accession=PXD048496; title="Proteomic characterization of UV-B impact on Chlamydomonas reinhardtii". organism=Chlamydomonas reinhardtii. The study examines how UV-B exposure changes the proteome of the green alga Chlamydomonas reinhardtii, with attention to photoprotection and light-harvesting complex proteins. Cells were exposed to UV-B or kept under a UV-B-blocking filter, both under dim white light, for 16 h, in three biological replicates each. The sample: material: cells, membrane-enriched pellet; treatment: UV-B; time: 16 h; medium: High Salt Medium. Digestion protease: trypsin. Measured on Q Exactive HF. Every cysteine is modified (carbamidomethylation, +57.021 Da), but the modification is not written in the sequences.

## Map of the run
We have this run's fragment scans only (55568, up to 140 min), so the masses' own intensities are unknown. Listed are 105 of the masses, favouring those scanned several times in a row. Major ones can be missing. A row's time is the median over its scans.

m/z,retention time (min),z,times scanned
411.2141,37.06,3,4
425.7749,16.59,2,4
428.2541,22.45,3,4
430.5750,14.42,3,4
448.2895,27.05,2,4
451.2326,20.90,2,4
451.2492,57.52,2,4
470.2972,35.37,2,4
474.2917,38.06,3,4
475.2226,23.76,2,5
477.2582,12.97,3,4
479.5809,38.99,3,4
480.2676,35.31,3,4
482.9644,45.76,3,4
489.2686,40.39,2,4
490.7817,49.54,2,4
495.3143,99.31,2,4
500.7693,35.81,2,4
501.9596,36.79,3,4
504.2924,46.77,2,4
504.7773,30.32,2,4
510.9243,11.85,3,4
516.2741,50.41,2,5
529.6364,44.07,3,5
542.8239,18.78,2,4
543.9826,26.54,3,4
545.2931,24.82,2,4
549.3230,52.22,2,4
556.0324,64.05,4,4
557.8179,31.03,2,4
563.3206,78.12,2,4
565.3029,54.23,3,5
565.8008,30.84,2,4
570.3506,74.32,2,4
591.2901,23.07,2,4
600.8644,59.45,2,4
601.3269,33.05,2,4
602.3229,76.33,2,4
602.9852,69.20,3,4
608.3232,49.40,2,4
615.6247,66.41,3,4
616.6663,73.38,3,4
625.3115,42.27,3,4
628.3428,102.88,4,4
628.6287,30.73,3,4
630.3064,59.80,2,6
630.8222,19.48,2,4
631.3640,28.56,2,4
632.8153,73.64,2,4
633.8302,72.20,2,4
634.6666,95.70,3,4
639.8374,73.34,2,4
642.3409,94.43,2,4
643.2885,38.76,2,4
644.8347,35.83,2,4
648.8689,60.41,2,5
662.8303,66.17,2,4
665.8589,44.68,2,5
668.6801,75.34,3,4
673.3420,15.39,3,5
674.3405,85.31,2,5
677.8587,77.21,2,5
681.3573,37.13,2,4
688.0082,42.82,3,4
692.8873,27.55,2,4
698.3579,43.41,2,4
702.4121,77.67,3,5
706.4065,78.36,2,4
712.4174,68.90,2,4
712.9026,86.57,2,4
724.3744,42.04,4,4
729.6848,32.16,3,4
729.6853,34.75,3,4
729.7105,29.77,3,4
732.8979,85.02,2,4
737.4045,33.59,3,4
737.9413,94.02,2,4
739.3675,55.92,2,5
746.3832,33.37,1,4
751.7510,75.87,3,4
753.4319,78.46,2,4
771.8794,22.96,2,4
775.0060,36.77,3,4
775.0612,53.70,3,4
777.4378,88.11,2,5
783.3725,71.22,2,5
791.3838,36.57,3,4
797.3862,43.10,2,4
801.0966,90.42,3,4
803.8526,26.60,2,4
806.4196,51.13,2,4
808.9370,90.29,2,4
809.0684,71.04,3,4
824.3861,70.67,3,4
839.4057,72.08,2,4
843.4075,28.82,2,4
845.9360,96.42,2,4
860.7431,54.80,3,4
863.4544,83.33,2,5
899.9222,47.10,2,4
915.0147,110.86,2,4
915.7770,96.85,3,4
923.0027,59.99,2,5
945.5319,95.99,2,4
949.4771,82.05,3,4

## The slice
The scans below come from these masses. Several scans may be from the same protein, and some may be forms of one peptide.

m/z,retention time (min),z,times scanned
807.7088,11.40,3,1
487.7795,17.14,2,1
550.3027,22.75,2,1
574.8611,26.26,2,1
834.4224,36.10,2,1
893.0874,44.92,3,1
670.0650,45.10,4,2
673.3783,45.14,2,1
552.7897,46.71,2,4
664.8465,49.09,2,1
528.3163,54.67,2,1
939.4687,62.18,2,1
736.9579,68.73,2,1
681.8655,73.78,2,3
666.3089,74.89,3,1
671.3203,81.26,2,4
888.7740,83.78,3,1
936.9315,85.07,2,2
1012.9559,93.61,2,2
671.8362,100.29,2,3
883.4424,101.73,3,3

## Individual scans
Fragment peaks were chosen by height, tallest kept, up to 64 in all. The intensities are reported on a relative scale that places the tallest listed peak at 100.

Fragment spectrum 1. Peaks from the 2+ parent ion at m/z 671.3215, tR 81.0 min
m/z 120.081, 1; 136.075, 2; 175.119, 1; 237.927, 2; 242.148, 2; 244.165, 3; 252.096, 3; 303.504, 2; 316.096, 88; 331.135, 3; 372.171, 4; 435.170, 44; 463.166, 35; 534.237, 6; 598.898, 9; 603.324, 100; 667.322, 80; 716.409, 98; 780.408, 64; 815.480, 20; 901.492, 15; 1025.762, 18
Match: (pyro)-QGM(ox)FVLPFM(ox)TR
Conf.: very strong, 99%
Source protein: Photosystem II CP47 reaction center protein (psbB, P37255)
Fragment annotation: 603.32 (y5-CH4SO), 716.41 (y6-CH4SO), 316.10 (b3), 667.32 (y5), 780.41 (y6), 435.17 (a4), 463.17 (b4), 815.48 (y7-CH4SO), 252.10 (b3-CH4SO), 120.08 (F immonium), 175.12 (y1)

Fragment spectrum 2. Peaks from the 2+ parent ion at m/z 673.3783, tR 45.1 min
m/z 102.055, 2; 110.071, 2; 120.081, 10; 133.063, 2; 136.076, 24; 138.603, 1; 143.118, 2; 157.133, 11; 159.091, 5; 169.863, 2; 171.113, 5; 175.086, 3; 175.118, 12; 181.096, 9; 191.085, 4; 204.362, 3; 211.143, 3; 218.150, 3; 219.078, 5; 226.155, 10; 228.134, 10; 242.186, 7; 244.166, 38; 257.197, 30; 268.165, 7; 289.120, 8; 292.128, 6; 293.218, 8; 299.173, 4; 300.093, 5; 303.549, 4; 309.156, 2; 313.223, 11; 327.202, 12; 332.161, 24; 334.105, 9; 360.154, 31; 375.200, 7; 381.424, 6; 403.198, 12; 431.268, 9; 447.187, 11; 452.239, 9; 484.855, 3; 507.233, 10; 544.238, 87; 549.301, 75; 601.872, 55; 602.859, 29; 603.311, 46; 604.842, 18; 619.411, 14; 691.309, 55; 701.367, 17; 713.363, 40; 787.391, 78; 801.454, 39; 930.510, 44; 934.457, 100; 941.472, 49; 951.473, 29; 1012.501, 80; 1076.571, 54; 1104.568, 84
Match: LKAVFPSPFDPK
Conf.: strong, 95%
Source protein: Pherophorin domain-containing protein (CHLRE_06g258800v5, A0A2K3DMI5)
Fragment annotation: 934.46 (y8), 544.24 (int. PSPFD), 1104.57 (y10), 787.39 (y7), 603.31 (y5), 244.17 (y2), 360.15 (int. PFD), 332.16 (int. FPS), 313.22 (b3), 447.19 (int. SPFD), 120.08 (F immonium), 226.16 (y2-H2O), 242.19 (b2)

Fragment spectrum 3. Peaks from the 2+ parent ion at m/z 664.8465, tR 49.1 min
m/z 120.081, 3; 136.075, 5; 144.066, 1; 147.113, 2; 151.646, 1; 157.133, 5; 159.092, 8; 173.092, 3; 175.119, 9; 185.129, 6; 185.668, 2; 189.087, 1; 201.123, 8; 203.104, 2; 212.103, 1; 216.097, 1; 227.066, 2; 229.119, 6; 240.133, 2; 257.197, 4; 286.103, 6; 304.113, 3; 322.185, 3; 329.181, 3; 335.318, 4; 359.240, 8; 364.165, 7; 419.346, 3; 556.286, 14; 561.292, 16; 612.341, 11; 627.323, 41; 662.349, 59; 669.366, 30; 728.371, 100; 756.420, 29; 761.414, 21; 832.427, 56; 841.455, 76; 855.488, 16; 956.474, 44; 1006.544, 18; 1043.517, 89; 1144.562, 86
Match: LATSDLTAAYFR
Conf.: very strong, 99%
Source protein: Methyltransferase domain-containing protein (CHLRE_01g051000v5, A8HNF0)
Fragment annotation: 728.37 (y6), 1043.52 (y9), 1144.56 (y10), 841.46 (y7), 956.47 (y8), 627.32 (y5), 556.29 (y4), 175.12 (y1), 201.12 (int. DL-CO), 229.12 (int. DL), 286.10 (int. TSD-H2O), 185.13 (b2), 157.13 (a2), 136.08 (Y immonium), 304.11 (int. TSD), 322.19 (y2), 120.08 (F immonium), 173.09 (int. AT), 189.09 (int. TS)

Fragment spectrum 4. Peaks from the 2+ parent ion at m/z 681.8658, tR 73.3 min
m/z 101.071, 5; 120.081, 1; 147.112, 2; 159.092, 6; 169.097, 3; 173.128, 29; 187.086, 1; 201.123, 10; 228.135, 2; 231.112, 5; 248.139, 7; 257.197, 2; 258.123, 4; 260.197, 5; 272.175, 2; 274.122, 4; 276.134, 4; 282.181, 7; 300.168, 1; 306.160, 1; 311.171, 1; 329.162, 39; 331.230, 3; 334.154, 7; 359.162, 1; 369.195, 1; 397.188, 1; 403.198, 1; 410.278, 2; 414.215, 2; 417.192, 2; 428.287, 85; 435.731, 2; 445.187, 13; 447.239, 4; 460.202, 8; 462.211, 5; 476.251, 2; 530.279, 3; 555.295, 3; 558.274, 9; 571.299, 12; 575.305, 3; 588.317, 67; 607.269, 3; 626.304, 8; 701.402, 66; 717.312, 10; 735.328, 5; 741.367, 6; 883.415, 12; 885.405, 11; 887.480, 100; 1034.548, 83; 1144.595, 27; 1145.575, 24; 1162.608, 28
Match: TVQFWLCPALK
Conf.: very strong, 99%
Source protein: Pherophorin domain-containing protein (CHLRE_06g258800v5, A0A2K3DMI5)
Fragment annotation: 887.48 (y7), 428.29 (y4), 1034.55 (y8), 588.32 (y5), 701.40 (y6), 173.13 (a2), 1162.61 (y9), 1145.58 (y9-NH3), 201.12 (b2), 460.20 (int. WLC), 334.15 (int. FW), 248.14 (int. QF-CO), 282.18 (int. PAL), 159.09 (W immonium), 260.20 (y2), 101.07 (Q immonium), 462.21 (int. QFW), 276.13 (int. QF), 274.12 (int. LC), 447.24 (int. FWL), 169.10 (int. PA), 331.23 (y3), 607.27 (int. FWLC), 476.25 (b4), 410.28 (y4-H2O), 147.11 (y1), 228.14 (int. VQ), 435.73 (y7-NH3²⁺), 272.18 (int. WL-CO), 311.17 (b3-H2O), 300.17 (int. WL), 306.16 (int. FW-CO), 120.08 (F immonium)

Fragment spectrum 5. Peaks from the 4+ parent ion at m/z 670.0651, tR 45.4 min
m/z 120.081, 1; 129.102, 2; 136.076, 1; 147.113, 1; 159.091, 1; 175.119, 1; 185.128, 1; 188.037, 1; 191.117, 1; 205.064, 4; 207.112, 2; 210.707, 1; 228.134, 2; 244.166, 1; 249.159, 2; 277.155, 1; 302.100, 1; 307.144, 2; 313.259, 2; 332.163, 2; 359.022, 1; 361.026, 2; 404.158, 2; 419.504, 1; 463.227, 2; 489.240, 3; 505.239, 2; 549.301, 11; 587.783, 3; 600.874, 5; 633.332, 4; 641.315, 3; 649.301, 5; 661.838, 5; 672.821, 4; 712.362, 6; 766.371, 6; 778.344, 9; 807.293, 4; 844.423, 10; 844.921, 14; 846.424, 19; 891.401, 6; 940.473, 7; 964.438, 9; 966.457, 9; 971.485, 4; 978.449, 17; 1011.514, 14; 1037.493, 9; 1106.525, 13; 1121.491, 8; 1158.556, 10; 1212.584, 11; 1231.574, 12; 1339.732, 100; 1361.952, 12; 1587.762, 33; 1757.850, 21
Match: TGAM(ox)NSGDGIAVGWLGHASFKDQEGR
Conf.: strong, 90%
Source protein: Photosystem II CP47 reaction center protein (psbB, P37255)
Fragment annotation: 1587.76 (y14), 1757.85 (y16), 1231.57 (y11), 966.46 (y8), 1037.49 (y9), 964.44 (b20-H2O²⁺), 891.40 (b19-NH3²⁺), 807.29 (b9), 489.24 (y4), 587.78 (y10²⁺), 228.13 (int. AVG), 159.09 (W immonium), 120.08 (F immonium), 175.12 (y1)

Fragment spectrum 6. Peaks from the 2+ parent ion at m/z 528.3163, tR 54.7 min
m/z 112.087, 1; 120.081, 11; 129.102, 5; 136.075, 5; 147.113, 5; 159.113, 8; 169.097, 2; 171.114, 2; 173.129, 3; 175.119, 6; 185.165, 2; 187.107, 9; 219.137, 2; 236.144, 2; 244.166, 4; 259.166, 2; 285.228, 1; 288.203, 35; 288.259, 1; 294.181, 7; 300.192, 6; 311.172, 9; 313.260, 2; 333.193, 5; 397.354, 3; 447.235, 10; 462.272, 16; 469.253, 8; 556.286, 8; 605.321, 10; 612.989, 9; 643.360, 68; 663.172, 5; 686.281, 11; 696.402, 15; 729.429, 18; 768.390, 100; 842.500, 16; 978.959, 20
Match: SVLIPVNWK
Conf.: very strong, 99%
Source protein: Protein YIP (CHLRE_07g326400v5, A0A2K3DJJ7)
Fragment annotation: 643.36 (y5), 447.24 (y3), 311.17 (int. PVN), 187.11 (b2), 159.11 (a2), 300.19 (b3), 129.10 (y1-H2O), 333.19 (y2), 147.11 (y1), 169.10 (b2-H2O)

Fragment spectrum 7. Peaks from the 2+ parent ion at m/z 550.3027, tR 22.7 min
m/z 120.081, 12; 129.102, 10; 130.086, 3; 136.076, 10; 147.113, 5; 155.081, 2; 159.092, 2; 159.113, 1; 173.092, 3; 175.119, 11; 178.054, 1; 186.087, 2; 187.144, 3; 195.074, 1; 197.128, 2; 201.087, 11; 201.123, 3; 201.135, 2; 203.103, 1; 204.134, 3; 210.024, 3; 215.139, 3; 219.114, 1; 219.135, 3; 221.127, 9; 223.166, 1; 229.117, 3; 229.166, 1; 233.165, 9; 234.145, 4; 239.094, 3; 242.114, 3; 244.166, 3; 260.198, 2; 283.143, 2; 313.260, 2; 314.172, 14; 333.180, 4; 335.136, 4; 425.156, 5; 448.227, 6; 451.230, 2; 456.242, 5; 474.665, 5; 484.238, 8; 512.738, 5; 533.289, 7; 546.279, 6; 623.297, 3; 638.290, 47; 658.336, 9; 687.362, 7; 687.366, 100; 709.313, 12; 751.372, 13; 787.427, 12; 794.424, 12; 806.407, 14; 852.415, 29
Match: EALVPGSLEGK
Conf.: very strong, 99%
Source protein: Methyltransferase domain-containing protein (CHLRE_01g051000v5, A8HNF0)
Fragment annotation: 687.37 (y7), 314.17 (b3), 201.09 (b2), 129.10 (y1-H2O), 484.24 (int. PGSLE), 533.29 (y5), 147.11 (y1), 333.18 (y3), 130.09 (y1-NH3), 204.13 (y2), 242.11 (int. PGS), 173.09 (a2)

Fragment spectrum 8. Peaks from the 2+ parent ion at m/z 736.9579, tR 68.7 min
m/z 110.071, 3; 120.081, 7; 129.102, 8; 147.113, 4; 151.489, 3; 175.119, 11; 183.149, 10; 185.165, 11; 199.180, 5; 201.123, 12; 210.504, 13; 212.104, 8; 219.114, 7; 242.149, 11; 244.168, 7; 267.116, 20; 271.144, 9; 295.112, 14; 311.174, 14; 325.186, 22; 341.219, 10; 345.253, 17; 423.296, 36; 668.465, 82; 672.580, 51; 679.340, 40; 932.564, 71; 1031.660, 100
Match: IGATVVTYPLIVVK
Conf.: strong, 90%
Source protein: Mitochondrial carrier protein (CHLRE_02g094250v5, A0A2K3E1H9)
Fragment annotation: 1031.66 (y9), 668.47 (y6), 932.56 (y8), 423.30 (int. PLIV), 325.19 (b4-H2O), 345.25 (y3), 201.12 (int. TV), 242.15 (b3), 129.10 (y1-H2O), 147.11 (y1)

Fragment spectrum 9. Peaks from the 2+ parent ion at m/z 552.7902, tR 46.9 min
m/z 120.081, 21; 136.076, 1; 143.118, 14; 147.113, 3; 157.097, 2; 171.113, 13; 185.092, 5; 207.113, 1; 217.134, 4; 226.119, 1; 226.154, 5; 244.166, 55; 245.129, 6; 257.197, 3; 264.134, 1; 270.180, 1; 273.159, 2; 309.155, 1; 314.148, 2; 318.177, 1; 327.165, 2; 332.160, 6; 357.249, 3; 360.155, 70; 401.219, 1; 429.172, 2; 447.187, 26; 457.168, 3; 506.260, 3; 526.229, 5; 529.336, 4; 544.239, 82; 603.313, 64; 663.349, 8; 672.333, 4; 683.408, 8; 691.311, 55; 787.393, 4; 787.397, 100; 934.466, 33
Compared with scan 2, this peptide measures about 241.18 Da lighter. Shared peaks include scan 2's y2, y5, y7 and y8.
Match: AVFPSPFDPK
Conf.: very strong, 99%
Source protein: Pherophorin domain-containing protein (CHLRE_06g258800v5, A0A2K3DMI5)
Fragment annotation: 787.40 (y7), 544.24 (int. PSPFD), 360.16 (int. PFD), 603.31 (y5), 244.17 (y2), 934.47 (y8), 447.19 (int. SPFD), 120.08 (F immonium), 143.12 (a2), 171.11 (b2), 245.13 (int. FP), 332.16 (int. FPS), 226.15 (y2-H2O), 185.09 (int. PS), 217.13 (int. FP-CO), 672.33 (y6-H2O), 506.26 (y4), 147.11 (y1), 157.10 (int. PS-CO), 314.15 (int. FPS-H2O), 318.18 (b3)

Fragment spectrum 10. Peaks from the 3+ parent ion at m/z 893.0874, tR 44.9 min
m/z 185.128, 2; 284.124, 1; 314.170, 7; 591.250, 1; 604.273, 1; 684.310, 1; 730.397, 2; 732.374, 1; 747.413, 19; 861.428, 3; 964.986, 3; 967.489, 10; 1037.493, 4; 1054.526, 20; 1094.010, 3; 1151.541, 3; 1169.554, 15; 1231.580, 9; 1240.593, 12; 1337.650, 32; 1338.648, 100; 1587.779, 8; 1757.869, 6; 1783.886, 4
Same neutral mass as scan 5, in a different charge state and at about the same time. The peaks in common include scan 5's y9, y11, y14 and y16.
Match: TGAM(ox)NSGDGIAVGWLGHASFKDQEGR
Conf.: weak, 60%
Source protein: Photosystem II CP47 reaction center protein (psbB, P37255), if the peptide is right
Fragment annotation: 1231.58 (y11), 1587.78 (y14), 1757.87 (y16), 1037.49 (y9), 861.43 (y7-H2O), 732.37 (y6), 604.27 (y5)

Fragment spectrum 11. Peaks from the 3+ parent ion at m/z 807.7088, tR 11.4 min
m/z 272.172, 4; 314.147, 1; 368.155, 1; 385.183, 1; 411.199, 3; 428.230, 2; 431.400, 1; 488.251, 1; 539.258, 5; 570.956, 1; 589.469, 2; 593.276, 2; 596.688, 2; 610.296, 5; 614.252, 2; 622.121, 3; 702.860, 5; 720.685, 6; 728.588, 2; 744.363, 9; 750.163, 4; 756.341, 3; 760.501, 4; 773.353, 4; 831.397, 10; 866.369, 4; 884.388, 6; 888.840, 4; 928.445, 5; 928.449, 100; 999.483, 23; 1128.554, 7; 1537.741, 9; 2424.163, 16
Match: AAGGQGGDAAQPGAGQQAPSGGAASEPR
Conf.: strong, 90%
Source protein: BAT2 N-terminal domain-containing protein (CHLRE_01g013600v5, A0A2K3E5P4)
Fragment annotation: 928.45 (y10), 999.48 (y11), 831.40 (y9), 1537.74 (y17), 744.36 (y8), 884.39 (b11), 539.26 (int. PGAGQQ), 866.37 (b11-H2O), 272.17 (y2), 411.20 (int. PGAGQ), 614.25 (b8), 368.16 (b5-NH3), 488.25 (y4), 385.18 (b5), 314.15 (int. GQQ)

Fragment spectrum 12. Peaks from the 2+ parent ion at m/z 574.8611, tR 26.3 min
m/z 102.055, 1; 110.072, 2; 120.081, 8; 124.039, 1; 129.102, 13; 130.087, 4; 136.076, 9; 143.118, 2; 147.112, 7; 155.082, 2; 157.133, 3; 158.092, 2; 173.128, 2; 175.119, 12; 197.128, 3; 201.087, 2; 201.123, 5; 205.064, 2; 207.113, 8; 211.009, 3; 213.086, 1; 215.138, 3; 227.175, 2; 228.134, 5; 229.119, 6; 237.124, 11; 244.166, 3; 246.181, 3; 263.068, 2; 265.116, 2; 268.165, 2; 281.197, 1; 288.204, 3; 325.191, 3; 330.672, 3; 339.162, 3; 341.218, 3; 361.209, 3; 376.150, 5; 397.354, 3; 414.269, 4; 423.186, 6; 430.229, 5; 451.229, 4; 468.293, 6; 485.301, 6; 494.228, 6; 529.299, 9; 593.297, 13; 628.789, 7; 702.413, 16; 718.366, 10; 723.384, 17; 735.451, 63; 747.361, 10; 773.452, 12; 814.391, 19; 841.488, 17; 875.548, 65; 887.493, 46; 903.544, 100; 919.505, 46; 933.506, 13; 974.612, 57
Match: (fo)-LVARPVAPAVK
Conf.: strong, 85%
Source protein: Mitochondrial carrier protein (CHLRE_02g094250v5, A0A2K3E1H9)
Fragment annotation: 903.54 (b9), 875.55 (a9), 735.45 (b7), 129.10 (y1-H2O), 147.11 (y1), 468.29 (b4), 414.27 (y4), 130.09 (y1-NH3), 246.18 (y2), 341.22 (y7²⁺), 268.17 (int. PVA)

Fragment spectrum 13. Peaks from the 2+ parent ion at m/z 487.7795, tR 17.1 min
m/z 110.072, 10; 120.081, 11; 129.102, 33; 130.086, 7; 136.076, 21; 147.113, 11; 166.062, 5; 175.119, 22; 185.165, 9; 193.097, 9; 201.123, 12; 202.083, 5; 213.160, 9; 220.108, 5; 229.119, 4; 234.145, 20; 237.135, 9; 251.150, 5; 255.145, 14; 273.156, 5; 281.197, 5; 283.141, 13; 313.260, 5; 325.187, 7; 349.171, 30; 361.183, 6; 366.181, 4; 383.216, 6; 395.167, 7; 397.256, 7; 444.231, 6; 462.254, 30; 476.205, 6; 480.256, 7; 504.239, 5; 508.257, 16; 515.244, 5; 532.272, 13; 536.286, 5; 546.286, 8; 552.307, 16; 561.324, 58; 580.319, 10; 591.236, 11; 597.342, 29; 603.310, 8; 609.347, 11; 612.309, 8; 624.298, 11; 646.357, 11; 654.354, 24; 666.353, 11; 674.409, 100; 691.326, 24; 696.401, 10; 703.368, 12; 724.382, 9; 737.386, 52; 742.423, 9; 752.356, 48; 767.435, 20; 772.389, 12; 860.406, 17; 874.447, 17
Match: GGSVIVIDSK
Conf.: very strong, 99%
Source protein: Thioredoxin H-type (TRXH, P80028)
Fragment annotation: 674.41 (y6), 561.32 (y5), 129.10 (y1-H2O), 349.17 (y3), 462.25 (y4), 234.15 (y2), 283.14 (b4-H2O), 147.11 (y1), 130.09 (y1-NH3), 202.08 (b3)

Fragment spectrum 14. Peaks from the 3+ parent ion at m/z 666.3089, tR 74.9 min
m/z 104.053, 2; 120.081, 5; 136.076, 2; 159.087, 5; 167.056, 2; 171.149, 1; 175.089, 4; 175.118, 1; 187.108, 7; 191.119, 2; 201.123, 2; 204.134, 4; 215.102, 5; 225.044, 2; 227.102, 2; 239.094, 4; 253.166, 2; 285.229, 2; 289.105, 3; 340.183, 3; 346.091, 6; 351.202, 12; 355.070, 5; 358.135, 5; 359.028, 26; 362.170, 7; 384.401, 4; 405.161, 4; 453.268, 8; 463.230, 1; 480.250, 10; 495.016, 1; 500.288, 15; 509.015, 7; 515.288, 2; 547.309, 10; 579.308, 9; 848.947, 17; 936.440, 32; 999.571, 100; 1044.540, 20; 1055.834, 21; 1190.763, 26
Match: DVFAGIDDDINDQVEFGK
Conf.: strong, 90%
Source protein: Photosystem II CP47 reaction center protein (psbB, P37255)
Fragment annotation: 936.44 (y8), 351.20 (y3), 579.31 (y5), 362.17 (b3), 187.11 (a2), 120.08 (F immonium), 215.10 (b2), 358.14 (int. NDQ), 204.13 (y2)

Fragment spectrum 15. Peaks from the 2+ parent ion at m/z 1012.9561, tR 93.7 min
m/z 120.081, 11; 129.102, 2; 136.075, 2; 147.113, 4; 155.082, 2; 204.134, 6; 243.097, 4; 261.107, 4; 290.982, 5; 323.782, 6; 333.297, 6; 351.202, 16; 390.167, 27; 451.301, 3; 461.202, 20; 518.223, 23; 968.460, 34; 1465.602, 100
Match: (fo)-DVFAGIDDDINDQVEFGK
Conf.: weak, 40%
Source protein: Photosystem II CP47 reaction center protein (psbB, P37255), if the peptide is right
Fragment annotation: 390.17 (b3), 518.22 (b5), 461.20 (b4), 351.20 (y3), 120.08 (F immonium), 204.13 (y2), 243.10 (b2), 147.11 (y1), 129.10 (y1-H2O)

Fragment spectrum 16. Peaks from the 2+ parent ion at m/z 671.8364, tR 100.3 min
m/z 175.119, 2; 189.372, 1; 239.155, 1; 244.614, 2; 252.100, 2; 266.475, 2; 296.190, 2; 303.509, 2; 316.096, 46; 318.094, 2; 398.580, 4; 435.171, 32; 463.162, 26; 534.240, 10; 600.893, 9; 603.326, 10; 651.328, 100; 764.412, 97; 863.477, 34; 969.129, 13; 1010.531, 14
Match: QGM(ox)FVLPFMTR
Conf.: very strong, 99%
Source protein: Photosystem II CP47 reaction center protein (psbB, P37255)
Fragment annotation: 651.33 (y5), 764.41 (y6), 316.10 (b3-NH3), 863.48 (y7), 463.16 (b4-NH3), 175.12 (y1)

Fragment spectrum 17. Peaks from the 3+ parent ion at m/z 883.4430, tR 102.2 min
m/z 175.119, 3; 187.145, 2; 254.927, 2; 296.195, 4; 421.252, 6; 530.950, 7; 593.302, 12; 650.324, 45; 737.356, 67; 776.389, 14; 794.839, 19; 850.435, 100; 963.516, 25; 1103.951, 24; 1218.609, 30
Match: ITVAAQQSAHDAVMDFILSGGDFVR
Conf.: strong, 90%
Source protein: Pherophorin domain-containing protein (CHLRE_06g258800v5, A0A2K3DMI5)
Fragment annotation: 850.44 (y8), 737.36 (y7), 650.32 (y6), 963.52 (y9), 593.30 (y5), 421.25 (y3), 296.20 (b3-H2O), 175.12 (y1), 187.15 (a2)

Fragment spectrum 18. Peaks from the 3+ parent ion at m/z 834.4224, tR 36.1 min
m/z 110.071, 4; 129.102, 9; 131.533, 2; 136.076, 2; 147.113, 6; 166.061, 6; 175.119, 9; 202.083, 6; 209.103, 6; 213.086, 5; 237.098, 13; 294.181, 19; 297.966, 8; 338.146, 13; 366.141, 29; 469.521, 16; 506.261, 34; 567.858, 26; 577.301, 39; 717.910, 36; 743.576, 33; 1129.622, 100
Match: unidentified

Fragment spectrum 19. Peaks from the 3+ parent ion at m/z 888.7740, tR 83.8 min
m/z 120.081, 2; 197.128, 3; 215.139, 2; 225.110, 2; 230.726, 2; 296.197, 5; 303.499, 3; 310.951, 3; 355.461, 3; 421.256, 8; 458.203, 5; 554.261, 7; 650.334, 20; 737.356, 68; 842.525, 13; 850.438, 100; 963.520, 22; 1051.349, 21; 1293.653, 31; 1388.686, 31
Compared with scan 17, this peptide measures about 15.99 Da heavier. Recurring here: that scan's y3, y6, y7, y8 and y9.
Match: ITVAAQQSAHDAVM(ox)DFILSGGDFVR
Conf.: strong, 90%
Source protein: Pherophorin domain-containing protein (CHLRE_06g258800v5, A0A2K3DMI5)
Fragment annotation: 850.44 (y8), 737.36 (y7), 963.52 (y9), 650.33 (y6), 421.26 (y3), 296.20 (b3-H2O), 197.13 (b2-H2O), 215.14 (b2), 120.08 (F immonium)

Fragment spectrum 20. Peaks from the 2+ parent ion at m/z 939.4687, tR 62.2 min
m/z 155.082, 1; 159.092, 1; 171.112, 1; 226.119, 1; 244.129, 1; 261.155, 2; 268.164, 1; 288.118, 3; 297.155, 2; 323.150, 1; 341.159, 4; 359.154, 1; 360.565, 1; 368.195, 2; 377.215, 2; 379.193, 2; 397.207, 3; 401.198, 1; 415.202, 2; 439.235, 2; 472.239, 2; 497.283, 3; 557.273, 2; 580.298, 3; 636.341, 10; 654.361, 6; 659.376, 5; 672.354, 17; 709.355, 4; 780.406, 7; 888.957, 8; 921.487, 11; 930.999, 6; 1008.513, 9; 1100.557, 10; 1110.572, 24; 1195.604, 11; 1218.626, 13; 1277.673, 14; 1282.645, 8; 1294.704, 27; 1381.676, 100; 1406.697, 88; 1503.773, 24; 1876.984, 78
Match: TADLAPDSVLDAATGAYAR
Conf.: strong, 90%
Source protein: Methyltransferase domain-containing protein (CHLRE_01g051000v5, A8HNF0)
Fragment annotation: 1406.70 (y14), 1008.51 (y10), 888.96 (y18²⁺), 780.41 (y8), 709.36 (y7), 288.12 (b3), 397.21 (int. DLAP), 472.24 (b5), 155.08 (b2-H2O), 226.12 (int. AAT-H2O), 359.15 (int. DAAT), 401.20 (b4), 244.13 (int. AAT)

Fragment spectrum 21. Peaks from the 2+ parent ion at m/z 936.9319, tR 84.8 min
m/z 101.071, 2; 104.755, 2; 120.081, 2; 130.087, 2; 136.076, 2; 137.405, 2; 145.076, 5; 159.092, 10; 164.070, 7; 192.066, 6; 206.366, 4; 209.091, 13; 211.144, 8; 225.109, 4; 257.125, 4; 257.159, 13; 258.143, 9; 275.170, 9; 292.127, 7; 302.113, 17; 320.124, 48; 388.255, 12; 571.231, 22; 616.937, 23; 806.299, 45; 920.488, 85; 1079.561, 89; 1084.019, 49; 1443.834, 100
Match: (fo)-YQWDQGFFQQEIQK
Conf.: weak, 40%
Source protein: Photosystem II CP47 reaction center protein (psbB, P37255), if the peptide is right
Fragment annotation: 920.49 (y7), 320.12 (b2), 806.30 (b6), 302.11 (b2-H2O), 257.16 (y2-H2O), 388.26 (y3), 159.09 (W immonium), 258.14 (y2-NH3), 275.17 (y2), 164.07 (a1), 292.13 (a2), 192.07 (b1), 257.13 (int. QQ), 136.08 (Y immonium), 120.08 (F immonium), 130.09 (y1-NH3), 101.07 (Q immonium)

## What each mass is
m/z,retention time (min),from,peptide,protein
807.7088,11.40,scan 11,AAGGQGGDAAQPGAGQQAPSGGAASEPR,BAT2 N-terminal domain-containing protein (A0A2K3E5P4)
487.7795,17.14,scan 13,GGSVIVIDSK,TRXH
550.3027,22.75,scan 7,EALVPGSLEGK,Methyltransferase domain-containing protein (A8HNF0)
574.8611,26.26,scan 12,(fo)-LVARPVAPAVK,Mitochondrial carrier protein (A0A2K3E1H9)
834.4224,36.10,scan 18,no label,-
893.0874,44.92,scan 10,TGAM(ox)NSGDGIAVGWLGHASFKDQEGR (uncertain),"psbB, if the peptide is right"
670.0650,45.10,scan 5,TGAM(ox)NSGDGIAVGWLGHASFKDQEGR,psbB
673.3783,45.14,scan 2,LKAVFPSPFDPK,Pherophorin domain-containing protein (A0A2K3DMI5)
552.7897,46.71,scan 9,AVFPSPFDPK,Pherophorin domain-containing protein (A0A2K3DMI5)
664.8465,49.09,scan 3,LATSDLTAAYFR,Methyltransferase domain-containing protein (A8HNF0)
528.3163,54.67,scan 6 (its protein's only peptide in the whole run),SVLIPVNWK,Protein YIP (A0A2K3DJJ7) (rests on one peptide)
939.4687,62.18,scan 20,TADLAPDSVLDAATGAYAR,Methyltransferase domain-containing protein (A8HNF0)
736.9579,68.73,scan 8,IGATVVTYPLIVVK,Mitochondrial carrier protein (A0A2K3E1H9)
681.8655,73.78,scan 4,TVQFWLCPALK,Pherophorin domain-containing protein (A0A2K3DMI5)
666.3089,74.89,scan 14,DVFAGIDDDINDQVEFGK,psbB
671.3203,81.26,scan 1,(pyro)-QGM(ox)FVLPFM(ox)TR,psbB
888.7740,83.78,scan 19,ITVAAQQSAHDAVM(ox)DFILSGGDFVR,Pherophorin domain-containing protein (A0A2K3DMI5)
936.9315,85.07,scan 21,(fo)-YQWDQGFFQQEIQK (only a guess),"psbB, if the peptide is right"
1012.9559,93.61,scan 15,(fo)-DVFAGIDDDINDQVEFGK (only a guess),"psbB, if the peptide is right"
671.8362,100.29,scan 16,QGM(ox)FVLPFMTR,psbB
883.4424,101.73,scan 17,ITVAAQQSAHDAVMDFILSGGDFVR,Pherophorin domain-containing protein (A0A2K3DMI5)

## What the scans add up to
- Scans 1, 5, 14 and 16: 3 peptides of Photosystem II CP47 reaction center protein (psbB, P37255). These scans cover residues 58-68, 327-352 and 477-494 of its 508 residues. Scans 10, 15 and 21 may belong here too.
- Scans 2, 4, 9, 17 and 19: 4 peptides of Pherophorin domain-containing protein (CHLRE_06g258800v5, A0A2K3DMI5). These scans cover residues 1125-1135, 1175-1199 and 1221-1232 of its 1259 residues.
- Scans 3, 7 and 20: 3 peptides of Methyltransferase domain-containing protein (CHLRE_01g051000v5, A8HNF0). These scans cover residues 145-156, 179-189 and 363-381 of its 492 residues.
- Scans 8 and 12: 2 peptides of Mitochondrial carrier protein (CHLRE_02g094250v5, A0A2K3E1H9). These scans cover residues 310-323 and 413-423 of its 429 residues.